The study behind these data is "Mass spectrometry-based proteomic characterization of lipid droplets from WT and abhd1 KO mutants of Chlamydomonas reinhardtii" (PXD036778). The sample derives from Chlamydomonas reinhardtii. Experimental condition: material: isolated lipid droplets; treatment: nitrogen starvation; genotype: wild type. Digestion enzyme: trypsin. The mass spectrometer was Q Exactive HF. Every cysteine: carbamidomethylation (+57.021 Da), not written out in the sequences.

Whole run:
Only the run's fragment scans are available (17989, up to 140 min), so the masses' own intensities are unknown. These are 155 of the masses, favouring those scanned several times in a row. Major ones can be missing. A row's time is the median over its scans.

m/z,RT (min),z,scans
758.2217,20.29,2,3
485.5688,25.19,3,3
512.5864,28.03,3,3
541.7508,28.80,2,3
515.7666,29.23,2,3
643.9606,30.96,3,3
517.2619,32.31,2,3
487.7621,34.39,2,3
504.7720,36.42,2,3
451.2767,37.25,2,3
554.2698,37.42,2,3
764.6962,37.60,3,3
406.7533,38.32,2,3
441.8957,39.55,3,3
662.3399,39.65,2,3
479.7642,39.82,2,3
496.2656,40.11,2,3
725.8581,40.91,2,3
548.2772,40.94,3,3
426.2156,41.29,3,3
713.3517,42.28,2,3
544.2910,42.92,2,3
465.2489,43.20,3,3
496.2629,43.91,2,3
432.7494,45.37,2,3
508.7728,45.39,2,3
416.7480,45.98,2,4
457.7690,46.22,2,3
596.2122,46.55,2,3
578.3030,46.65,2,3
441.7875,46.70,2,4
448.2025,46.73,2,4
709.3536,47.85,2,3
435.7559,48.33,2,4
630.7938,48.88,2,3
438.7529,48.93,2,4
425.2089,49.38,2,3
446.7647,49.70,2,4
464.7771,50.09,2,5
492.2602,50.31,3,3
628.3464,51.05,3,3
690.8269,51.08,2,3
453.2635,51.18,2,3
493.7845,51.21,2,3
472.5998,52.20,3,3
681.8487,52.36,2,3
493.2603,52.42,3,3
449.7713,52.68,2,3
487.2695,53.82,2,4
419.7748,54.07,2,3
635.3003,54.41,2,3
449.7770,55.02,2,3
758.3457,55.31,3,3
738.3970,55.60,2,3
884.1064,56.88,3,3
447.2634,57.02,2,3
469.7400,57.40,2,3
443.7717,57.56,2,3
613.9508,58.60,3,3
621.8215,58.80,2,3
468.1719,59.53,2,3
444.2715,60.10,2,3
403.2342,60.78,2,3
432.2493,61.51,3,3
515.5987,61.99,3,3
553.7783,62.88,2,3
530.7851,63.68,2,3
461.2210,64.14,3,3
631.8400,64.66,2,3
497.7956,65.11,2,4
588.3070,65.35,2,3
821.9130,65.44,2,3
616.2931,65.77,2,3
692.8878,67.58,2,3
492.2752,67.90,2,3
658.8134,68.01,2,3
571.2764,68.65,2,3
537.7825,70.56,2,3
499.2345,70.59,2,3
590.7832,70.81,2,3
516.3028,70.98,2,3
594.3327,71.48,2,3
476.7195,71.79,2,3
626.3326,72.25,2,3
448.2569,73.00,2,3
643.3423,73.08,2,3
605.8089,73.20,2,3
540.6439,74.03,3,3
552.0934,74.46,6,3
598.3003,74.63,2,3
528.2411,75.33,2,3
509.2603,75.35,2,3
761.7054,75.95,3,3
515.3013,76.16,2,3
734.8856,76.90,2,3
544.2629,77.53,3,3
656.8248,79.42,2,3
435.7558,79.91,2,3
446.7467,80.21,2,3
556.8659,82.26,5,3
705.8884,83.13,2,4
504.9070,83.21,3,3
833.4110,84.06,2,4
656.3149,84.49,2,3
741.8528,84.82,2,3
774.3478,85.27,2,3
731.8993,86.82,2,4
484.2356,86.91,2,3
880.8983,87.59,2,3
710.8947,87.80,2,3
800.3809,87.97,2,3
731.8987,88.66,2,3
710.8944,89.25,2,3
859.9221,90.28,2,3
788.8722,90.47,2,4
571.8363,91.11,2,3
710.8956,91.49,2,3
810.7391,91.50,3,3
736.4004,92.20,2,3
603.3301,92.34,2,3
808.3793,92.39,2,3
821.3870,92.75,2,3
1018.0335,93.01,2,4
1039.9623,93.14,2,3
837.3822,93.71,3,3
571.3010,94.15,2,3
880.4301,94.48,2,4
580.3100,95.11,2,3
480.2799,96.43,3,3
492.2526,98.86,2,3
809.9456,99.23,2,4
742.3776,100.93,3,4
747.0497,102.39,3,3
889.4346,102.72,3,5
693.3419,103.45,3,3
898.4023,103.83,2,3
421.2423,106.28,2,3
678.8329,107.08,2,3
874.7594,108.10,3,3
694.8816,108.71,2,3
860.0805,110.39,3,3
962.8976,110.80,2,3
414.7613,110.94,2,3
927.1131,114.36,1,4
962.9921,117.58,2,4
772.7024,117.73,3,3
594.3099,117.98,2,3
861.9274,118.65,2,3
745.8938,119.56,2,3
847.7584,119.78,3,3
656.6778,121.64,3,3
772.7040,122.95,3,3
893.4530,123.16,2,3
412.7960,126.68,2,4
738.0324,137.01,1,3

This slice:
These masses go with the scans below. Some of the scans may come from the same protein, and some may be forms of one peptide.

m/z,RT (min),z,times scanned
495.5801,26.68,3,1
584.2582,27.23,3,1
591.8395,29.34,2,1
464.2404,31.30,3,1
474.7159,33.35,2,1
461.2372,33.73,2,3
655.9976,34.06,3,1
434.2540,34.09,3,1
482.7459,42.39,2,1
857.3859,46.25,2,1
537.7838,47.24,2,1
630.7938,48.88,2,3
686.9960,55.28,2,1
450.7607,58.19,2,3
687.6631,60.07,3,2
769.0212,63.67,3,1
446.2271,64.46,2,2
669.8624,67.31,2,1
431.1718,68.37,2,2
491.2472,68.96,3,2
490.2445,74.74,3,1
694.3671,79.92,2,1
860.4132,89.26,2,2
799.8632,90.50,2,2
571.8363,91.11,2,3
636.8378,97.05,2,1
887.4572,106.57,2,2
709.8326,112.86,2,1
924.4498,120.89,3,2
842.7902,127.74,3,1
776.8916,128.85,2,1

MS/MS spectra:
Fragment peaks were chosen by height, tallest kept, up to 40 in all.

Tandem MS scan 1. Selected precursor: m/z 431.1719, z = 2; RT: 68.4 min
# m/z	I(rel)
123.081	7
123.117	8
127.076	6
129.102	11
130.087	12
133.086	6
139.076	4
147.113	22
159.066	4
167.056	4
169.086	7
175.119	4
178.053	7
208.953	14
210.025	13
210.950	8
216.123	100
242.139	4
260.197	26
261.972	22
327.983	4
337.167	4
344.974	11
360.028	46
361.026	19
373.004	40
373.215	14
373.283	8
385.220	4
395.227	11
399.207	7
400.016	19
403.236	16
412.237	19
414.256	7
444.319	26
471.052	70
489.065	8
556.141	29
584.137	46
Match: no confident match

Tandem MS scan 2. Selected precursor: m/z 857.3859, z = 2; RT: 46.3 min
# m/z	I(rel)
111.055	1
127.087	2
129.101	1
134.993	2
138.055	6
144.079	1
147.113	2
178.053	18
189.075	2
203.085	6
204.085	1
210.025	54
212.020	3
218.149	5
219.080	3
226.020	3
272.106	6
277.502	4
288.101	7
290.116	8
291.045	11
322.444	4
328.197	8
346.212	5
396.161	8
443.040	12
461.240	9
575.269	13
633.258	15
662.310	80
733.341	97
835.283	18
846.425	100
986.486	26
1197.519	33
Match: AMSLNM[Oxidation]GM[Oxidation]LASNDQAK [confident, 99%]
Source protein: Mitochondrial substrate carrier protein (CHLRE_16g672650v5, A0A2K3CVN0)
Fragment annotation:
129.101: y1-18
147.113: y1
203.085: b2
218.149: y2
219.080: int. MS
272.106: b3-18
290.116: b3
328.197: y3-18
346.212: y3
461.240: y4
575.269: y5
662.310: y6
733.341: y7
846.425: y8
986.486: y10-64
1197.519: y11

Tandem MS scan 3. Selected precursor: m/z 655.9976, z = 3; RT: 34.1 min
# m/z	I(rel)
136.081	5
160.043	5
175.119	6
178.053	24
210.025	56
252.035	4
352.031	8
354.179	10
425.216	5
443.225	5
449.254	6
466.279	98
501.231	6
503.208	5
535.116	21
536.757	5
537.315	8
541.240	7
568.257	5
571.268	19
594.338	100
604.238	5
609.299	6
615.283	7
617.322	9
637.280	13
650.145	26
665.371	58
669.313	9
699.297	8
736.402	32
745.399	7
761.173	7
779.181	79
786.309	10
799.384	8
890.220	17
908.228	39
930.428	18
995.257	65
Match: AGGASVTASGGGGAASAAAGAPPPR [fairly confident, 90%]
Source protein: Alpha-1,3/1,6-mannosyltransferase ALG2 (CHLRE_02g095147v5, A0A2K3E1V4)
Fragment annotation:
175.119: y1
425.216: b6-18
443.225: b6
449.254: y4-17
466.279: y4
537.315: y5
594.338: y6
665.371: y7
736.402: y8
930.428: b13

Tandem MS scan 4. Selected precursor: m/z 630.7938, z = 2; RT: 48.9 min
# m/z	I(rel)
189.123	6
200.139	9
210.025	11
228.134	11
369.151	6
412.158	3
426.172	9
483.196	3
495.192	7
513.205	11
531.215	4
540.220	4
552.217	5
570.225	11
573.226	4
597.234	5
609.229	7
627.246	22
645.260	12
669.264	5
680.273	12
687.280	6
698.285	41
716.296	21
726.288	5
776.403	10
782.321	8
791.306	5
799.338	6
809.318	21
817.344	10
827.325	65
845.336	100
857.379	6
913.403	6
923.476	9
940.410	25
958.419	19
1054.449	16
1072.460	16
Match: TGGGGGGSGGAEINLG [fairly confident, 90%]
Source protein: Uncharacterized protein (CHLRE_02g115800v5, A0A2K3E3B1)
Fragment annotation:
189.123: y2
200.139: int. IN-28
228.134: int. IN
369.151: b6-18
426.172: b7-18
513.205: b8-18
531.215: b8
570.225: b9-18
627.246: b10-18
645.260: b10
698.285: b11-18
716.296: b11
817.344: a12
827.325: b12-18
845.336: b12
940.410: b13-18
958.419: b13
1054.449: b14-18
1072.460: b14

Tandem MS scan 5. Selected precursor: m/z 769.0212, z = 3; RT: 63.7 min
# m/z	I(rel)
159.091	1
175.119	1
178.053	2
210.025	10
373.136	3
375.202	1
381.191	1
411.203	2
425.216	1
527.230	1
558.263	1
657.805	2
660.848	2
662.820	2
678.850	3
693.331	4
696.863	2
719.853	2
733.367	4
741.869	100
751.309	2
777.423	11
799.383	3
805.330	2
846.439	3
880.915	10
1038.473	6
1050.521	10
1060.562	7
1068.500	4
Match: QTWEYDPAAGTPEQRAEAER [fairly confident, 90%]
Source protein: Terpene cyclase/mutase family member (CHLRE_01g011100v5, A0A2K3E5J2)
Fragment annotation:
159.091: imm. W
175.119: y1
375.202: y3
527.230: b4-18
741.869: y14^2
799.383: y15^2
880.915: y16^2
1038.473: y18^2
1068.500: y9-17

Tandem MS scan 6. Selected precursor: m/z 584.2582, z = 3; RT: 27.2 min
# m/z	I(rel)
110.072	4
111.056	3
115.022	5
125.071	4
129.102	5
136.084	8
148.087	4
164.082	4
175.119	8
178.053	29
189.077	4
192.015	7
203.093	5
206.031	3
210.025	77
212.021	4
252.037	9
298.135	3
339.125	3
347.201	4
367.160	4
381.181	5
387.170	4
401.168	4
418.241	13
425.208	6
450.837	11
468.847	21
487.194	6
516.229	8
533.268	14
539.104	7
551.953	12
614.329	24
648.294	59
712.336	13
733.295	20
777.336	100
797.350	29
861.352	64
Match: RNM[Oxidation]EEGAGLEDDATAR [confident, 99%]
Source protein: Uncharacterized protein (CHLRE_01g040900v5, A0A2K3E7E4)
Fragment annotation:
175.119: y1
347.201: y3
418.241: y4
533.268: y5
648.294: y6
733.295: b6
777.336: y7
797.350: b8-64
861.352: b8

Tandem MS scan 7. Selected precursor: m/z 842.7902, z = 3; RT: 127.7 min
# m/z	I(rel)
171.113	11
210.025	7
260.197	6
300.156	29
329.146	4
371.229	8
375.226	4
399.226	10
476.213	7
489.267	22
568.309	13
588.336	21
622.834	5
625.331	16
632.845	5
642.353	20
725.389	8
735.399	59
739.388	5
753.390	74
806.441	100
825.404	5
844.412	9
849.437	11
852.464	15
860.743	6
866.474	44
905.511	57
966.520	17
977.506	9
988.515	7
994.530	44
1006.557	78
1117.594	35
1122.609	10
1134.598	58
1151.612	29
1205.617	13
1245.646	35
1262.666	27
Match: VAEVPKDLNGQLQQTVAFVNDLK [confident, 99%]
Source protein: Uncharacterized protein (CHLRE_09g398700v5, A0A2K3DCZ6)
Fragment annotation:
171.113: b2
260.197: y2
300.156: b3
329.146: int. VND
371.229: a4
375.226: y3
399.226: b4
476.213: int. FVND
489.267: y4
568.309: int. PKDLN
588.336: y5
622.834: y11-18^2
625.331: int. PKDLNG
632.845: b12^2
735.399: y6
739.388: b7
806.441: y7
852.464: b16-17^2
905.511: y8
966.520: b9
1006.557: y9
1117.594: y10-17
1134.598: y10
1151.612: b11
1205.617: y22-17^2
1245.646: y11-17
1262.666: y11

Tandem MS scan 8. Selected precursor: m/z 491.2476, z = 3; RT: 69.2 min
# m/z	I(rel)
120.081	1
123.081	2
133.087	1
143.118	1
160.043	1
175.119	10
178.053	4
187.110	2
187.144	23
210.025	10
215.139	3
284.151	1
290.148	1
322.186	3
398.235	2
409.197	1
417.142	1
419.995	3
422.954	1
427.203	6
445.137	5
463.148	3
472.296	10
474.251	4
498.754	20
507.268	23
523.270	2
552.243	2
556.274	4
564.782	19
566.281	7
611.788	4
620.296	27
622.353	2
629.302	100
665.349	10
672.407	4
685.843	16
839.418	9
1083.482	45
Match: TLEDW[Dioxidation]LVRHDR [fairly confident, 90%]
Source protein: Uncharacterized protein (CHLRE_09g398700v5, A0A2K3DCZ6)
Fragment annotation:
175.119: y1
187.144: a2
215.139: b2
290.148: y2
398.235: y6^2
409.197: y3-18
427.203: y3
445.137: int. EDW[Dioxidation]-18
463.148: int. EDW[Dioxidation]
498.754: y7-17^2
507.268: y7^2
523.270: b8^2
556.274: y8-17^2
564.782: y8^2
566.281: y4-17
620.296: y9-18^2
629.302: y9^2
665.349: y5-17
685.843: y10^2

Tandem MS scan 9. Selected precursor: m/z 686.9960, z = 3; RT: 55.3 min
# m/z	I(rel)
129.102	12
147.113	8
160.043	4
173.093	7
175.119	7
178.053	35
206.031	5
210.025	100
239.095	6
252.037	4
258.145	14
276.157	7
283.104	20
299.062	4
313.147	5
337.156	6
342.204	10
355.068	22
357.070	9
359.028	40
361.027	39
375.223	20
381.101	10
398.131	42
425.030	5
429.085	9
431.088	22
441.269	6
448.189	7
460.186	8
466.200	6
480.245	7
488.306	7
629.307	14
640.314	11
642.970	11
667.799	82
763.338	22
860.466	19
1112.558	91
Match: unknown

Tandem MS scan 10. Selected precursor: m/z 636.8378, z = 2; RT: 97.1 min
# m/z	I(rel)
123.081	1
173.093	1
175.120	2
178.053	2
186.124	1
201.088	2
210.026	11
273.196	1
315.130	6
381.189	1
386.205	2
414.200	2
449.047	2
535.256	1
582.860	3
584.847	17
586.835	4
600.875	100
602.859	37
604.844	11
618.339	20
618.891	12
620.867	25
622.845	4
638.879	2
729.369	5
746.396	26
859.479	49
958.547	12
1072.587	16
Match: AENVLQGSWLR [confident, 99%]
Source protein: Terpene cyclase/mutase family member (CHLRE_01g011100v5, A0A2K3E5J2)
Fragment annotation:
173.093: a2
175.120: y1
201.088: b2
315.130: b3
386.205: a4
414.200: b4
618.339: y5
729.369: y6-17
746.396: y6
859.479: y7
958.547: y8
1072.587: y9

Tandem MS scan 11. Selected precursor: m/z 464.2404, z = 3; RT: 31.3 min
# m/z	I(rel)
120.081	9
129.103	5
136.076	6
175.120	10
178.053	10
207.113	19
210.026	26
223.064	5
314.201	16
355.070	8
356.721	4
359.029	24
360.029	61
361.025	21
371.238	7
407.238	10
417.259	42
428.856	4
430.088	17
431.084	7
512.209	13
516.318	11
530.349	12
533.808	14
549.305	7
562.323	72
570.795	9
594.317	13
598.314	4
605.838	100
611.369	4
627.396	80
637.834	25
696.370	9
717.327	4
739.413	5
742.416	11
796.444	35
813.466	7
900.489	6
Match: SFQQSADPIGGKR [confident, 99%]
Source protein: DUF676 domain-containing protein (CHLRE_05g233850v5, A0A2K3DRS6)
Fragment annotation:
120.081: imm. F
175.120: y1
207.113: a2
314.201: y6^2
407.238: y8^2
417.259: y4
530.349: y5
627.396: y6
742.416: y7
796.444: y8-17
813.466: y8
900.489: y9

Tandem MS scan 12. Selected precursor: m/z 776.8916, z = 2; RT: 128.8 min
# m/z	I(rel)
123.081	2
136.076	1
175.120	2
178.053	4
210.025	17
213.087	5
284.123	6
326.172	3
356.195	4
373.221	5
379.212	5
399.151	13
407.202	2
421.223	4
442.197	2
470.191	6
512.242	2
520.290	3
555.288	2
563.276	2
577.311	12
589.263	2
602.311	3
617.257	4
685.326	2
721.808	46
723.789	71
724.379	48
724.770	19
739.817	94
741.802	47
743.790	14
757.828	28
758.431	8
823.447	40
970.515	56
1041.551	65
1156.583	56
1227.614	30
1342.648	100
Match: LPDADAFVFGFPTR [confident, 99%]
Source protein: NAD(P)H dehydrogenase (quinone) (CHLRE_10g456000v5, A8I0H0)
Fragment annotation:
175.120: y1
213.087: int. PD
284.123: int. PDA
326.172: b3
356.195: y3-17
373.221: y3
399.151: int. PDAD
470.191: int. PDADA
520.290: y4
577.311: y5
617.257: int. PDADAF
724.379: y6
823.447: y7
970.515: y8
1041.551: y9
1156.583: y10
1227.614: y11
1342.648: y12

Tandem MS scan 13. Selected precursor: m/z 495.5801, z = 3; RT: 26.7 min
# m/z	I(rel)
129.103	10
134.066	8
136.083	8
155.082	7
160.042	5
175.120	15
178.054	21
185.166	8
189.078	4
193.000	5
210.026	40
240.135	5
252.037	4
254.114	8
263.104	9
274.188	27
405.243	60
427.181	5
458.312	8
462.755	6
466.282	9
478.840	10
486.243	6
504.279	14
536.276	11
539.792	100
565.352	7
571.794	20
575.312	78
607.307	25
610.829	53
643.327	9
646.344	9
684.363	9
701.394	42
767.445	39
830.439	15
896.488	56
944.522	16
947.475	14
Match: EAAAAM[Oxidation]DLRHEVR [confident, 99%]
Source protein: Alpha-1,3/1,6-mannosyltransferase ALG2 (CHLRE_02g095147v5, A0A2K3E1V4)
Fragment annotation:
175.120: y1
254.114: b3-18
274.188: y2
405.243: y6^2
462.755: y7^2
504.279: y8-64^2
536.276: y8^2
539.792: y9-64^2
571.794: y9^2
575.312: y10-64^2
607.307: y10^2

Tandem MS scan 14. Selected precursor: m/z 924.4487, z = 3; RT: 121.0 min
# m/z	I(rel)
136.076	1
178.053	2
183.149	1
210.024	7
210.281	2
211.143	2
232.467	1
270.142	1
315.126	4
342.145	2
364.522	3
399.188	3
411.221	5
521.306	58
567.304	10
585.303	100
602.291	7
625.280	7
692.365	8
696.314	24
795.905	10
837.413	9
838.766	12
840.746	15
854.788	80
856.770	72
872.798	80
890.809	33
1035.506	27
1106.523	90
Match: APTEPEAPLEAPLLNEAENAEPPM[Oxidation]PK [fairly confident, 90%]
Source protein: Protein DETOXIFICATION (CHLRE_14g610750v5, A0A2K3CX79)
Fragment annotation:
270.142: b3
315.126: int. NEA
342.145: int. PPM[Oxidation]
399.188: b4
411.221: int. EAPL
521.306: y5-64
585.303: y5
625.280: b6
696.314: b7
1035.506: b10
1106.523: b11

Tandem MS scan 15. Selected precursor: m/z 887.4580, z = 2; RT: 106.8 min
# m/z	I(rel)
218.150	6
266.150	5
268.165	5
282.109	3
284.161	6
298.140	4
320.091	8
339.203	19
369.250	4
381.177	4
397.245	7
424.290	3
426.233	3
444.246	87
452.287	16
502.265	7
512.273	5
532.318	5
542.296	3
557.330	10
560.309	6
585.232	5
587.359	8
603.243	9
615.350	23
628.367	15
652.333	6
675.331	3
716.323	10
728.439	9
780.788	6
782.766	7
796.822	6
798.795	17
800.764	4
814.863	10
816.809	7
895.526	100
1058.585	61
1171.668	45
Match: GM[Oxidation]DPSVLYPAVAIPEAK [confident, 99%]
Source protein: Alpha-1,3/1,6-mannosyltransferase ALG2 (CHLRE_02g095147v5, A0A2K3E1V4)
Fragment annotation:
218.150: y2
266.150: int. PSV-18
268.165: int. PAV
284.161: int. PSV
298.140: int. PEA
320.091: b3
339.203: int. PAVA
397.245: int. PSVL
426.233: y4-18
444.246: y4
452.287: int. PAVAI
557.330: y5
560.309: int. PSVLY
585.232: b6-18
603.243: b6
628.367: y6
652.333: b7-64
716.323: b7
895.526: y9
1058.585: y10
1171.668: y11

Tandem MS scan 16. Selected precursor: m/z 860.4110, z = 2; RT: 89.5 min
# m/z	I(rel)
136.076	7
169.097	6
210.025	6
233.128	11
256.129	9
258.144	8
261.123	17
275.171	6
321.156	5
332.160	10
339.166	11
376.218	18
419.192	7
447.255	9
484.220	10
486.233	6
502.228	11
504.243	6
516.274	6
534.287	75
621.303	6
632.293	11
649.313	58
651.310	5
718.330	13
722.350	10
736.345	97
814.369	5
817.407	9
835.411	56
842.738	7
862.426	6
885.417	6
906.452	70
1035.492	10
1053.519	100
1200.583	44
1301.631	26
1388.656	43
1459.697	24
Match: YPASTFFAVSN[Deamidated]SATQK [confident, 99%]
Source protein: Uncharacterized protein (CHLRE_09g398700v5, A0A2K3DCZ6)
Fragment annotation:
136.076: imm. Y
169.097: int. PA
233.128: a2
256.129: int. PAS
258.144: y2-17
261.123: b2
275.171: y2
332.160: b3
376.218: y3
419.192: b4
447.255: y4
502.228: b5-18
504.243: int. PASTF
516.274: y5-18
534.287: y5
632.293: y6-17
649.313: y6
651.310: int. PASTFF
718.330: y7-18
736.345: y7
814.369: b7
817.407: y8-18
835.411: y8
885.417: b8
906.452: y9
1053.519: y10
1200.583: y11
1301.631: y12
1388.656: y13
1459.697: y14

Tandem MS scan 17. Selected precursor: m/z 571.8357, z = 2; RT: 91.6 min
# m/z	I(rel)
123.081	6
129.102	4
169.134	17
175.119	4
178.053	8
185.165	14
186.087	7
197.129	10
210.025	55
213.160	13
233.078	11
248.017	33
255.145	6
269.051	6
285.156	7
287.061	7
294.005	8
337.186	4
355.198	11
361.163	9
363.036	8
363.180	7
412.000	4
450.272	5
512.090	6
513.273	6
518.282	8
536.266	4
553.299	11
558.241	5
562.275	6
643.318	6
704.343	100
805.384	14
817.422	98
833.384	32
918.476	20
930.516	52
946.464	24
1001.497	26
Match: LVLLGEEEIK [fairly confident, 90%]
Source protein: Terpene cyclase/mutase family member (CHLRE_01g011100v5, A0A2K3E5J2)
Fragment annotation:
129.102: y1-18
185.165: a2
213.160: b2
518.282: y4
704.343: y6
817.422: y7
930.516: y8

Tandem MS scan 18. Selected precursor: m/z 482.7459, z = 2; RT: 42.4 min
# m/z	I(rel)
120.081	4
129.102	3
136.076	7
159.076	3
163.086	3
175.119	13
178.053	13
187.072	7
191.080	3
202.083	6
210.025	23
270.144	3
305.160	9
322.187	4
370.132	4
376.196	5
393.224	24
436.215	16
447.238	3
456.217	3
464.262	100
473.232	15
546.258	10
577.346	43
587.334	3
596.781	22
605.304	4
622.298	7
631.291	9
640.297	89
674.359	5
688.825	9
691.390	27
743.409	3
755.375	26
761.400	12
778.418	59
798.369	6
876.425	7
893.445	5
Match: ADSGGAIAFR [fairly confident, 95%]; alternatively ADSGGIAAFR [doubtful, 5%]
Two adjacent residues could be the other way round.
Source protein: Uncharacterized protein (CHLRE_17g728450v5, A0A2K3CQT5)
Fragment annotation (top candidate):
120.081: imm. F
159.076: a2
175.119: y1
187.072: b2
202.083: int. SGG
305.160: y2-17
322.187: y2
370.132: b5-18
376.196: y3-17
393.224: y3
577.346: y5
674.359: y7-17
691.390: y7
761.400: y8-17
778.418: y8
876.425: y9-17
893.445: y9

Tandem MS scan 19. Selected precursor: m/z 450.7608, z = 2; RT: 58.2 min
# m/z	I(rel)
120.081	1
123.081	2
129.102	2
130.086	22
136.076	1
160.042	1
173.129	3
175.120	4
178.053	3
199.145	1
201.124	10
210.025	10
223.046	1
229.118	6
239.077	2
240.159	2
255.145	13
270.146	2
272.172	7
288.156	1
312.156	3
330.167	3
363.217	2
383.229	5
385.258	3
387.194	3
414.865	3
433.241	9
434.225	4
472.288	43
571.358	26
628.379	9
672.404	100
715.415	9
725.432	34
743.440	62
Match: DLTVISPR [confident, 98%]
Source protein: NADH:ubiquinone reductase (non-electrogenic) (CHLRE_16g691552v5, A0A2K3CWA6)
Fragment annotation:
175.120: y1
201.124: a2
229.118: b2
255.145: y2-17
272.172: y2
312.156: b3-18
330.167: b3
472.288: y4
571.358: y5
672.404: y6

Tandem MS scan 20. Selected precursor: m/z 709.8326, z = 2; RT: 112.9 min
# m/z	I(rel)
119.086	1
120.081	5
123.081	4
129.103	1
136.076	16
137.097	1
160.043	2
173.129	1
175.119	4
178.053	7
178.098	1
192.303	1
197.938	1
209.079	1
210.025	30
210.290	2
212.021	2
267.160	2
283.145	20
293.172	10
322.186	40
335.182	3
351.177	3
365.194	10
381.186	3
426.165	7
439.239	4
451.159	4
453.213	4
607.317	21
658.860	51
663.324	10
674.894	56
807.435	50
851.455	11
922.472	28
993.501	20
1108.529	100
Match: YFDADTVGLDFR [confident, 99%]
Source protein: Aspartate aminotransferase (CHLRE_02g097900v5, A8I263)
Fragment annotation:
120.081: imm. F
136.076: imm. Y
175.119: y1
283.145: a2
322.186: y2
426.165: b3
607.317: y5
807.435: y7
922.472: y8
993.501: y9
1108.529: y10

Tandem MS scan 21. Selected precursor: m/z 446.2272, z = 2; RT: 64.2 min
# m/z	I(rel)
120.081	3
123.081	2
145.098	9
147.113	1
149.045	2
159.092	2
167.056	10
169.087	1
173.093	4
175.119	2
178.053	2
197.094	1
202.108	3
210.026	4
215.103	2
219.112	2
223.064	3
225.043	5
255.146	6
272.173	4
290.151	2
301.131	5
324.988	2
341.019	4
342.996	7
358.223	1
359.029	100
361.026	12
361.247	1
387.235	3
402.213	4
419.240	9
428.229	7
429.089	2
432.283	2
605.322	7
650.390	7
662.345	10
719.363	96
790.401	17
Match: TAGGWFPR [confident, 99%]
Source protein: Alpha-1,3/1,6-mannosyltransferase ALG2 (CHLRE_02g095147v5, A0A2K3E1V4)
Fragment annotation:
120.081: imm. F
145.098: a2
159.092: imm. W
173.093: b2
175.119: y1
255.146: y2-17
272.173: y2
301.131: int. GGW
402.213: y3-17
419.240: y3
605.322: y4
662.345: y5
719.363: y6
790.401: y7

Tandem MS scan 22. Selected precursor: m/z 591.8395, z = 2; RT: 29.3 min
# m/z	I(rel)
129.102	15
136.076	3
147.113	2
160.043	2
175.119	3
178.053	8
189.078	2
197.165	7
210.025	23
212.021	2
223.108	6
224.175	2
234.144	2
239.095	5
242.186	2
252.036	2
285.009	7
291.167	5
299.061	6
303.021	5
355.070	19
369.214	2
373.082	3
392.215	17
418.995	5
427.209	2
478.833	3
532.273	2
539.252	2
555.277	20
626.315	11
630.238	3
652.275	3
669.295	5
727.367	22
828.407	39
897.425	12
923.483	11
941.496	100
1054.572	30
Match: KILTTAYTGSK [confident, 99%]
Source protein: Uncharacterized protein (CHLRE_09g398700v5, A0A2K3DCZ6)
Fragment annotation:
129.102: y1-18
136.076: imm. Y
147.113: y1
224.175: b2-18
234.144: y2
242.186: b2
291.167: y3
392.215: y4
555.277: y5
626.315: y6
727.367: y7
828.407: y8
923.483: y9-18
941.496: y9
1054.572: y10

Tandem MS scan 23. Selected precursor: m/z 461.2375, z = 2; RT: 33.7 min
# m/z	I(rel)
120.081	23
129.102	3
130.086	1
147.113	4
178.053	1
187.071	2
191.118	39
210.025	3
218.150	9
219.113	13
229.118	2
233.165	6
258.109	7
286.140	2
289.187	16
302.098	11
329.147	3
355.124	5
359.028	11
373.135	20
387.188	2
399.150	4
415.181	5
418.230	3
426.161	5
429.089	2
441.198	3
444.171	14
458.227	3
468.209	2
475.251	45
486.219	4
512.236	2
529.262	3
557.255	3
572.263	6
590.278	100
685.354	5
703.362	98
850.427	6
Match: AFIDGEAAK [confident, 99%]
Source protein: Uncharacterized protein (CHLRE_09g398700v5, A0A2K3DCZ6)
Fragment annotation:
120.081: imm. F
129.102: y1-18
130.086: y1-17
147.113: y1
187.071: int. GE
191.118: a2
218.150: y2
219.113: b2
229.118: int. ID
258.109: int. GEA
286.140: int. IDG
289.187: y3
302.098: int. DGE
329.147: int. GEAA
373.135: int. DGEA
415.181: int. IDGE
418.230: y4
458.227: y5-17
475.251: y5
572.263: y6-18
590.278: y6
685.354: y7-18
703.362: y7
850.427: y8

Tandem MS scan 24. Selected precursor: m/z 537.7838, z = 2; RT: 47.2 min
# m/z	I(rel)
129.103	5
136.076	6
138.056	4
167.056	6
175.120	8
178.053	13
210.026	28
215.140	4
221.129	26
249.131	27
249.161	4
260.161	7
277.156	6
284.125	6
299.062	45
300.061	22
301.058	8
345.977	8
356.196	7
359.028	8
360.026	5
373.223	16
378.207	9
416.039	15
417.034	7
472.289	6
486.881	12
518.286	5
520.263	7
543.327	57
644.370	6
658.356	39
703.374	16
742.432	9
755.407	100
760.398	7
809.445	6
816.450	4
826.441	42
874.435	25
Match: TFAPDAVPTR [confident, 99%]
Source protein: ER membrane protein complex subunit 1 (CHLRE_01g042550v5, A0A2K3E7I4)
Fragment annotation:
175.120: y1
221.129: a2
284.125: int. APD
356.196: y3-17
373.223: y3
378.207: y7^2
472.289: y4
543.327: y5
658.356: y6
755.407: y7
826.441: y8

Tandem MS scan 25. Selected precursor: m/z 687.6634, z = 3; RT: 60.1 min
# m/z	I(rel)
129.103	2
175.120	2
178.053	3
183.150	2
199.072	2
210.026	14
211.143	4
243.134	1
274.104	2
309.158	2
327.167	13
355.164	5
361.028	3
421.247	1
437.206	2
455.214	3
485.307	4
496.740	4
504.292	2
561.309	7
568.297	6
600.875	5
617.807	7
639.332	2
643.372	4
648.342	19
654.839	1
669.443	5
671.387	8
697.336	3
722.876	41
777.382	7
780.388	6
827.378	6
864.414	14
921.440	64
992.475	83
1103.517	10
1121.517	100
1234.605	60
Match: ESGVEDPLLEAGSESGGGSKR [confident, 99%]
Source protein: EamA domain-containing protein (CHLRE_16g689423v5, A0A2K3CW80)
Fragment annotation:
175.120: y1
183.150: int. PL-28
199.072: b2-18
211.143: int. PL
243.134: int. LE
274.104: b3
355.164: b4-18
455.214: int. EDPL
496.740: y11^2
504.292: y5
561.309: y6
617.807: y13^2
648.342: y7
722.876: y15^2
777.382: y8
780.388: y16^2
827.378: b8
864.414: y9
921.440: y10
992.475: y11
1103.517: y12-18
1121.517: y12
1234.605: y13

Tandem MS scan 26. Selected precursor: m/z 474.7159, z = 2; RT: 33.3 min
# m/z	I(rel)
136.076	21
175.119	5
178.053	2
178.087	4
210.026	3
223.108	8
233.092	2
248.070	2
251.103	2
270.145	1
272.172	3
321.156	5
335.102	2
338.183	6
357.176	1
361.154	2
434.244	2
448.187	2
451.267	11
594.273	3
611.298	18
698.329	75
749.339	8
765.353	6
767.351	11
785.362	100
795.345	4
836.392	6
Match: YSSCLYR [confident, 99%]
Source protein: Uncharacterized protein (CHLRE_09g398700v5, A0A2K3DCZ6)
Fragment annotation:
136.076: imm. Y
175.119: y1
223.108: a2
233.092: b2-18
248.070: int. SC
251.103: b2
321.156: y2-17
335.102: int. SSC
338.183: y2
361.154: int. SCL
434.244: y3-17
448.187: int. SSCL
451.267: y3
594.273: y4-17
611.298: y4
698.329: y5
767.351: y6-18
785.362: y6

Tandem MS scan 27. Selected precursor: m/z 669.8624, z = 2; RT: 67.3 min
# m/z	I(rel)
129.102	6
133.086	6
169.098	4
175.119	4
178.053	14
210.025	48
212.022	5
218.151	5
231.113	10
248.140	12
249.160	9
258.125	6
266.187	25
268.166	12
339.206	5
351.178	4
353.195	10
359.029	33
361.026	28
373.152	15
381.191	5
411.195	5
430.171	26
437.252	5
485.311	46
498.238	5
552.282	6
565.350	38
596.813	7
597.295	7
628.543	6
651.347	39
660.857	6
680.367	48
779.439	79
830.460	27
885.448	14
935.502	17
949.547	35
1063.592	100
Match: QFNGLVDVYRK [confident, 99%]
Source protein: ADP,ATP carrier protein (ABT, P27080)
Fragment annotation:
129.102: y1-18
248.140: a2
258.125: b2-18
373.152: b3-17
430.171: b4-17
565.350: y4
596.813: b10^2
660.857: p-18^2
680.367: y5
779.439: y6
949.547: y8
1063.592: y9

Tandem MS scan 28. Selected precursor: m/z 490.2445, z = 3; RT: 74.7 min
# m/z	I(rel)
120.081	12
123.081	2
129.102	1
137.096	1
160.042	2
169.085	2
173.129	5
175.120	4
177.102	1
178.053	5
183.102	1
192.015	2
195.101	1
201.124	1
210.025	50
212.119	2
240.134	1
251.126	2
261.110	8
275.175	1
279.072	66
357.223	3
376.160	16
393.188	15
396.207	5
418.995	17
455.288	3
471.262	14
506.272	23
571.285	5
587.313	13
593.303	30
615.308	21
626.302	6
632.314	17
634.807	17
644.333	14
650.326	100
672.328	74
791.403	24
Match: TVREEGFGSLW[Dioxidation]R [fairly confident, 90%]
Source protein: ADP,ATP carrier protein (ABT, P27080)
Fragment annotation:
120.081: imm. F
173.129: a2
175.120: y1
201.124: b2
357.223: b3
376.160: y2-17
393.188: y2
506.272: y3
587.313: a5
593.303: y4
615.308: b5
632.314: y5-18
634.807: y10^2
644.333: a6
650.326: y5
672.328: b6

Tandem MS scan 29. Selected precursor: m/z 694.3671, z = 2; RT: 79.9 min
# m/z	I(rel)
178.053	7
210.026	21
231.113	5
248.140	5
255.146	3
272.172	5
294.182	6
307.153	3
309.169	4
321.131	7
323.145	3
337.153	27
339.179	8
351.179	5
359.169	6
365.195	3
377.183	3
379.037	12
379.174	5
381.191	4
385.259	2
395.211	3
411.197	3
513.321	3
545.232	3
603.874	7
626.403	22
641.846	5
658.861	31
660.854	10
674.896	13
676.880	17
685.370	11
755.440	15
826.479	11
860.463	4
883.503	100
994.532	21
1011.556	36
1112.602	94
Match: QFTQGAELQLPR [confident, 99%]
Source protein: DUF202 domain-containing protein (CHLRE_12g510250v5, A8IKM0)
Fragment annotation:
248.140: a2
255.146: y2-17
272.172: y2
359.169: b3-18
377.183: b3
385.259: y3
513.321: y4
545.232: b5-17
626.403: y5
685.370: p-18^2
755.440: y6
826.479: y7
883.503: y8
994.532: y9-17
1011.556: y9
1112.602: y10

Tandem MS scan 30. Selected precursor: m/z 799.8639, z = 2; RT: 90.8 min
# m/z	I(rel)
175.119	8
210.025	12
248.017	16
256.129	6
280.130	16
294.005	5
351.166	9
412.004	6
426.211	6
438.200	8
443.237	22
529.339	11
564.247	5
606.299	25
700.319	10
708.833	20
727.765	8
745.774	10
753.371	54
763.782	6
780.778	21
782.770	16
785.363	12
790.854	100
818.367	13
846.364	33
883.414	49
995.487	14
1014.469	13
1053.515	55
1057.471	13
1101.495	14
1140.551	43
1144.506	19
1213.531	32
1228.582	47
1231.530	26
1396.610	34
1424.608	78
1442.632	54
Match: no confident match

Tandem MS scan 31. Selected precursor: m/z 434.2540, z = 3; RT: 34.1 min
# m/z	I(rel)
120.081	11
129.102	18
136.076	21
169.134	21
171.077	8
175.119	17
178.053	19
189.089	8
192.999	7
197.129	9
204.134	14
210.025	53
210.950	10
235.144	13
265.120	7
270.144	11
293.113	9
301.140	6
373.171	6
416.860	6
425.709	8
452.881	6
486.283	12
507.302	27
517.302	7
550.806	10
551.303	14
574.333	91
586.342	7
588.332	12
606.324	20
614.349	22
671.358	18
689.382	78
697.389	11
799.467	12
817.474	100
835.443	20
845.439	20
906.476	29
Match: STVPVKTAEAIGK [confident, 99%]
Source protein: UDP-glucose 6-dehydrogenase (CHLRE_06g278185v5, A8J914)
Fragment annotation:
129.102: y1-18
171.077: b2-18
189.089: b2
204.134: y2
270.144: b3-18
373.171: int. TAEA
507.302: y10^2
517.302: y5
588.332: y6
689.382: y7
799.467: y8-18
817.474: y8

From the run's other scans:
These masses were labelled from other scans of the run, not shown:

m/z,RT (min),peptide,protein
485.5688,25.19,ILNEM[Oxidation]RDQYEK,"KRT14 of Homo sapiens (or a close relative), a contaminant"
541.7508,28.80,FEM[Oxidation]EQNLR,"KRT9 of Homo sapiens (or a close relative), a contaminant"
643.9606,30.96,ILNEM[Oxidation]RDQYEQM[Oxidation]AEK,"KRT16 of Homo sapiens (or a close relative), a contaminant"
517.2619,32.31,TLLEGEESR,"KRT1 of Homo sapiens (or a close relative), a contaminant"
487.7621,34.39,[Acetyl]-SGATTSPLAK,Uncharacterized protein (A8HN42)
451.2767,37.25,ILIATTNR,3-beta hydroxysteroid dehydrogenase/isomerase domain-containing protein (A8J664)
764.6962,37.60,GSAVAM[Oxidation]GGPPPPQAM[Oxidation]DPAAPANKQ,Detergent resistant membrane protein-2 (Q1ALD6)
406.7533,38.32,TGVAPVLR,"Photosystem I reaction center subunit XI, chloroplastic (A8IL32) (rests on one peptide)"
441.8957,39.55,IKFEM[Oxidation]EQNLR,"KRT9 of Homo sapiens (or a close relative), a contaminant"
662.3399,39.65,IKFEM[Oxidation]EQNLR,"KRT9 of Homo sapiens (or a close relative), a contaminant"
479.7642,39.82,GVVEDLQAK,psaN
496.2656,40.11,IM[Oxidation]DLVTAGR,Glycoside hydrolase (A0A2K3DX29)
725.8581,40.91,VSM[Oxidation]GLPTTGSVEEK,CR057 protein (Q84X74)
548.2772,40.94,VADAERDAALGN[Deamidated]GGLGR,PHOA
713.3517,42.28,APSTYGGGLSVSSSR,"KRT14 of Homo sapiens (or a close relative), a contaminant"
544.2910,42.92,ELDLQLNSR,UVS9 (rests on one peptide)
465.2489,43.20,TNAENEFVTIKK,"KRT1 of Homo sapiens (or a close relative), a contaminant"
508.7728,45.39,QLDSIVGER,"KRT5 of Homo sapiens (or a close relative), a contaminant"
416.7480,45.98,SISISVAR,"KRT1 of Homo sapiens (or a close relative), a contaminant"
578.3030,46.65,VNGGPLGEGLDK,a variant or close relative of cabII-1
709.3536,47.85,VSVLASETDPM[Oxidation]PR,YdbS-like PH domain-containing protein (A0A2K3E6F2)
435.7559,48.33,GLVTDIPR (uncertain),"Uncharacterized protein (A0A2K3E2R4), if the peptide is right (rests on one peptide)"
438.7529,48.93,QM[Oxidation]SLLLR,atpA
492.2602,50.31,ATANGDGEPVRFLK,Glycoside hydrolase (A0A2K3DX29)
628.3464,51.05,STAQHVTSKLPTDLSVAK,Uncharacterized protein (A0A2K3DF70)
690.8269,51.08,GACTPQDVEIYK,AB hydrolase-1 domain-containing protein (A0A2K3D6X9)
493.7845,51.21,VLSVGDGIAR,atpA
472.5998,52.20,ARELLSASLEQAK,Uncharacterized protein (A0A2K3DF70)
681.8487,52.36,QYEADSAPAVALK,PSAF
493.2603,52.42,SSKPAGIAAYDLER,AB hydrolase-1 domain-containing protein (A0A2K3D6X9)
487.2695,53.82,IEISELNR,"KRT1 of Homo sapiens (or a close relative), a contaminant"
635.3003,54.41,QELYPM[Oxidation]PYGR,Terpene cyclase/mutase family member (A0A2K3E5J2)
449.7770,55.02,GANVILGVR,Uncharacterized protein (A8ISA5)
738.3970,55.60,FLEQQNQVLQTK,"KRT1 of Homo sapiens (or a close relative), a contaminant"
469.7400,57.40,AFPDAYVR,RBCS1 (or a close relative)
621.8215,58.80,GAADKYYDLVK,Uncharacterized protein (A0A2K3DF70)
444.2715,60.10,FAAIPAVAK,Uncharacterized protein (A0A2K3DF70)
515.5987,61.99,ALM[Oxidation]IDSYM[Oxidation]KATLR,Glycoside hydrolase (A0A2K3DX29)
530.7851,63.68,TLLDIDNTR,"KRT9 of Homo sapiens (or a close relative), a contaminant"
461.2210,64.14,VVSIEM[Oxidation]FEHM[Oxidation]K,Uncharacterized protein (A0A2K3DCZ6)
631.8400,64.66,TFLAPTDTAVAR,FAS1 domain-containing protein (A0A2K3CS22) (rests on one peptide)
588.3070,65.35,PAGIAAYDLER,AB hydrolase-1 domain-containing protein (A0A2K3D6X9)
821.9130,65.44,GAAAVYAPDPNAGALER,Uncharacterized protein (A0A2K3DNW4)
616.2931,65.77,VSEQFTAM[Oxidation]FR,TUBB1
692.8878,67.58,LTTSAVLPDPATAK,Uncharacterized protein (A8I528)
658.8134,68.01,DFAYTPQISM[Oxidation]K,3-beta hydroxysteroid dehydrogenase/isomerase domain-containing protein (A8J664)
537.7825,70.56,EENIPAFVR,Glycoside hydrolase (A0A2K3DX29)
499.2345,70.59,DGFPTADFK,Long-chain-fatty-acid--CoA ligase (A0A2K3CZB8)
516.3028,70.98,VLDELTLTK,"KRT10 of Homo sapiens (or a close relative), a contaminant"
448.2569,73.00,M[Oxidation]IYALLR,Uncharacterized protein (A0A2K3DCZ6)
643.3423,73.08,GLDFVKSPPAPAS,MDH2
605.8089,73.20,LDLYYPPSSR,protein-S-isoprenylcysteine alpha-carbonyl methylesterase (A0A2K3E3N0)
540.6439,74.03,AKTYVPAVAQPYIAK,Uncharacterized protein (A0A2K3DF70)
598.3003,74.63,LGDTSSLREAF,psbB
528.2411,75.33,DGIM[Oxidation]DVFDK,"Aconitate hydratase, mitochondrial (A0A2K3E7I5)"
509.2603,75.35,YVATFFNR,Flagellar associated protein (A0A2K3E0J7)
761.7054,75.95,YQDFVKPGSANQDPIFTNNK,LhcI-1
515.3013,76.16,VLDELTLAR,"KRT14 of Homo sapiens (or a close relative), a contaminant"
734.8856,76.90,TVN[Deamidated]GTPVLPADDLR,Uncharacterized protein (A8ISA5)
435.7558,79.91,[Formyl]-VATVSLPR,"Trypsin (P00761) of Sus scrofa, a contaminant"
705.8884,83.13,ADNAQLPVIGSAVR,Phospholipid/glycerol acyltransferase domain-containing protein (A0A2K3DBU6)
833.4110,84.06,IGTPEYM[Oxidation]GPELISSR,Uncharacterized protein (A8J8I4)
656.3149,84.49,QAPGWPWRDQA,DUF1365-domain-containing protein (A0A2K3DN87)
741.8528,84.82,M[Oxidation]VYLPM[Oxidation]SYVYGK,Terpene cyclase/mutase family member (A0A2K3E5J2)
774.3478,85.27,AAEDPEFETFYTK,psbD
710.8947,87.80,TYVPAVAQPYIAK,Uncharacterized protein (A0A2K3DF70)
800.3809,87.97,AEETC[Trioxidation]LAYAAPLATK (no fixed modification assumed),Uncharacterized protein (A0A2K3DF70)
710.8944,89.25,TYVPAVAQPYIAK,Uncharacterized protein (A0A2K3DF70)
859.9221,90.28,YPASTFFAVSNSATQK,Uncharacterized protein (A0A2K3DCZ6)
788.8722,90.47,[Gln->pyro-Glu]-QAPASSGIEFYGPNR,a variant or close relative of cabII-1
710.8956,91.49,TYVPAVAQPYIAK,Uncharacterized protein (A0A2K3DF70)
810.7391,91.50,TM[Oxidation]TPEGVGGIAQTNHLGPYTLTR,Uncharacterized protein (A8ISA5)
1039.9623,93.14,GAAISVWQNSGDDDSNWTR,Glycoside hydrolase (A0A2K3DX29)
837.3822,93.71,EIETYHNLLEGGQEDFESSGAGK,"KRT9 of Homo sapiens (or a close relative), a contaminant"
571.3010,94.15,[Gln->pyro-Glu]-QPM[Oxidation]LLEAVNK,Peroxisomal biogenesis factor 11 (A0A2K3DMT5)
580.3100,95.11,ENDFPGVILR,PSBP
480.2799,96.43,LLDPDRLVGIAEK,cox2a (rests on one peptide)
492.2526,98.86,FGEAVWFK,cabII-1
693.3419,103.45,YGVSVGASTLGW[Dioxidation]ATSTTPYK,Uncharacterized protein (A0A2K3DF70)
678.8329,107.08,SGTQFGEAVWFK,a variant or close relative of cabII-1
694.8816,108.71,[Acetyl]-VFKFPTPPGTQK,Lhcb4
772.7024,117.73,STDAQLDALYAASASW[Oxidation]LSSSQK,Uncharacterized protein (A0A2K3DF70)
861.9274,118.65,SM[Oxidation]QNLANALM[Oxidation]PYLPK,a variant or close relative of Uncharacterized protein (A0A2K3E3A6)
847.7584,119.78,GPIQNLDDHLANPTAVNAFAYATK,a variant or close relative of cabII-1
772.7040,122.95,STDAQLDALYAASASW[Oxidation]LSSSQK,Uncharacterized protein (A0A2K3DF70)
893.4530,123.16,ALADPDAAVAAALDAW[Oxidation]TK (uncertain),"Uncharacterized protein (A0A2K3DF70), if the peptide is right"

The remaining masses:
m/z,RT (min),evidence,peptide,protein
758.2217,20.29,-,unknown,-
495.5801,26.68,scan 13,EAAAAM[Oxidation]DLRHEVR,"Alpha-1,3/1,6-mannosyltransferase ALG2 (A0A2K3E1V4)"
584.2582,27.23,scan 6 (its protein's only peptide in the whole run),RNM[Oxidation]EEGAGLEDDATAR,Uncharacterized protein (A0A2K3E7E4) (rests on one peptide)
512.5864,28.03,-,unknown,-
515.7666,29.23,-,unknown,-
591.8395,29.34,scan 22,KILTTAYTGSK,Uncharacterized protein (A0A2K3DCZ6)
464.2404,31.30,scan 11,SFQQSADPIGGKR,DUF676 domain-containing protein (A0A2K3DRS6)
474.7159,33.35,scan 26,YSSCLYR,Uncharacterized protein (A0A2K3DCZ6)
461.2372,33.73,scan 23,AFIDGEAAK,Uncharacterized protein (A0A2K3DCZ6)
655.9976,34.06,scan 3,AGGASVTASGGGGAASAAAGAPPPR,"Alpha-1,3/1,6-mannosyltransferase ALG2 (A0A2K3E1V4)"
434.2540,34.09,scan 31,STVPVKTAEAIGK,UDP-glucose 6-dehydrogenase (A8J914)
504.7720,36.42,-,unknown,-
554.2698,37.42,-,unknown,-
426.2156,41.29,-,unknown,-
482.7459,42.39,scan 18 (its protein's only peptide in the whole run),ADSGGAIAFR,Uncharacterized protein (A0A2K3CQT5) (rests on one peptide)
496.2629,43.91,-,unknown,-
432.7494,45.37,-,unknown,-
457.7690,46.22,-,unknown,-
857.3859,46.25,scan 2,AMSLNM[Oxidation]GM[Oxidation]LASNDQAK,Mitochondrial substrate carrier protein (A0A2K3CVN0)
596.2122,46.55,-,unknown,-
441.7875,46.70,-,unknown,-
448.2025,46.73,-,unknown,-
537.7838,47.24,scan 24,TFAPDAVPTR,ER membrane protein complex subunit 1 (A0A2K3E7I4)
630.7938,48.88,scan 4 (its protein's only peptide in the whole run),TGGGGGGSGGAEINLG,Uncharacterized protein (A0A2K3E3B1) (rests on one peptide)
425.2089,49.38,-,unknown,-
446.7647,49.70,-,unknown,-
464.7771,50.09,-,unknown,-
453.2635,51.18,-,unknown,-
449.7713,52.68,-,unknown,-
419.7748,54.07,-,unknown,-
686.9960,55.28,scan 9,unknown,-
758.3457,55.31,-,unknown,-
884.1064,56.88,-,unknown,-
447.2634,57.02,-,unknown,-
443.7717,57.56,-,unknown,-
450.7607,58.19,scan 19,DLTVISPR,NADH:ubiquinone reductase (non-electrogenic) (A0A2K3CWA6)
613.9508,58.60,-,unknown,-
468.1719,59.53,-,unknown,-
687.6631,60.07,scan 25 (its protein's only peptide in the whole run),ESGVEDPLLEAGSESGGGSKR,EamA domain-containing protein (A0A2K3CW80) (rests on one peptide)
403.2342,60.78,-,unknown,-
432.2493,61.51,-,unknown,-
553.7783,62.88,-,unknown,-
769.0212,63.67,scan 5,QTWEYDPAAGTPEQRAEAER,Terpene cyclase/mutase family member (A0A2K3E5J2)
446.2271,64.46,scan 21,TAGGWFPR,"Alpha-1,3/1,6-mannosyltransferase ALG2 (A0A2K3E1V4)"
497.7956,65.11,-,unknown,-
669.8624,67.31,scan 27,QFNGLVDVYRK,ABT
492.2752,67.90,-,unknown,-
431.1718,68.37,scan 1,unknown,-
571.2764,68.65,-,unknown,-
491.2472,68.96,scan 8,TLEDW[Dioxidation]LVRHDR,Uncharacterized protein (A0A2K3DCZ6)
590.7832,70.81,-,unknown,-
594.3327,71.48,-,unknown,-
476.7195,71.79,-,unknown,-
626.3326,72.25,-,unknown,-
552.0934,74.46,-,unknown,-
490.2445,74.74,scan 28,TVREEGFGSLW[Dioxidation]R,ABT
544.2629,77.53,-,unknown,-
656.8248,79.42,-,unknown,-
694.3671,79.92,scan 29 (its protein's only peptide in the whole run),QFTQGAELQLPR,DUF202 domain-containing protein (A8IKM0) (rests on one peptide)
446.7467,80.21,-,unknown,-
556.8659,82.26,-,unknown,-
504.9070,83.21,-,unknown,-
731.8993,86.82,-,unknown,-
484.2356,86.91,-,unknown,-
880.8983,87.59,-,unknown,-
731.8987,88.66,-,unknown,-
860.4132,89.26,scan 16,YPASTFFAVSN[Deamidated]SATQK,Uncharacterized protein (A0A2K3DCZ6)
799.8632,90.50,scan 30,unknown,-
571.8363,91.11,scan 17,LVLLGEEEIK,Terpene cyclase/mutase family member (A0A2K3E5J2)
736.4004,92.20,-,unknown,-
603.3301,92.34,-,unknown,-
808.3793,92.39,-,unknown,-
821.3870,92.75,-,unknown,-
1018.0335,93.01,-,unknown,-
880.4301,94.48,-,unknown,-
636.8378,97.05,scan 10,AENVLQGSWLR,Terpene cyclase/mutase family member (A0A2K3E5J2)
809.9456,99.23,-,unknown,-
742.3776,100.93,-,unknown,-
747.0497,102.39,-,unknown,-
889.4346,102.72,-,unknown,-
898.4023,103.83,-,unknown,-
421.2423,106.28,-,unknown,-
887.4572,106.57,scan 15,GM[Oxidation]DPSVLYPAVAIPEAK,"Alpha-1,3/1,6-mannosyltransferase ALG2 (A0A2K3E1V4)"
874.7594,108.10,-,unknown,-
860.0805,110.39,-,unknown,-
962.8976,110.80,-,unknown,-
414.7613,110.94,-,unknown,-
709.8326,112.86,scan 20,YFDADTVGLDFR,Aspartate aminotransferase (A8I263)
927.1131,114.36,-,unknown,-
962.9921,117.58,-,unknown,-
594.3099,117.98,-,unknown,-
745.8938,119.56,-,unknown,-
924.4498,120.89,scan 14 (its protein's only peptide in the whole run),APTEPEAPLEAPLLNEAENAEPPM[Oxidation]PK,Protein DETOXIFICATION (A0A2K3CX79) (rests on one peptide)
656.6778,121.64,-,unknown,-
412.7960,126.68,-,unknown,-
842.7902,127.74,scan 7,VAEVPKDLNGQLQQTVAFVNDLK,Uncharacterized protein (A0A2K3DCZ6)
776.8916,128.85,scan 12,LPDADAFVFGFPTR,NAD(P)H dehydrogenase (quinone) (A8I0H0)
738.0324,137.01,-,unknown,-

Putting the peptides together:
- Scans 3, 13, 15 and 21: 4 peptides of Alpha-1,3/1,6-mannosyltransferase ALG2 (CHLRE_02g095147v5, A0A2K3E1V4). These scans cover residues 64-71, 194-210, 264-288 and 311-323 of its 471 residues.
- Scans 5, 10 and 17: 3 peptides of Terpene cyclase/mutase family member (CHLRE_01g011100v5, A0A2K3E5J2). These scans cover residues 25-44, 331-341 and 762-771 of its 774 residues.
- Scans 7, 8, 16, 22, 23 and 26: 6 peptides of Uncharacterized protein (CHLRE_09g398700v5, A0A2K3DCZ6). These scans cover residues 52-74, 107-113, 160-184, 303-313 and 320-330 of its 370 residues.
- Scans 27 and 28: 2 peptides of ADP,ATP carrier protein (ABT, P27080). These scans cover residues 62-73 and 155-165 of its 308 residues.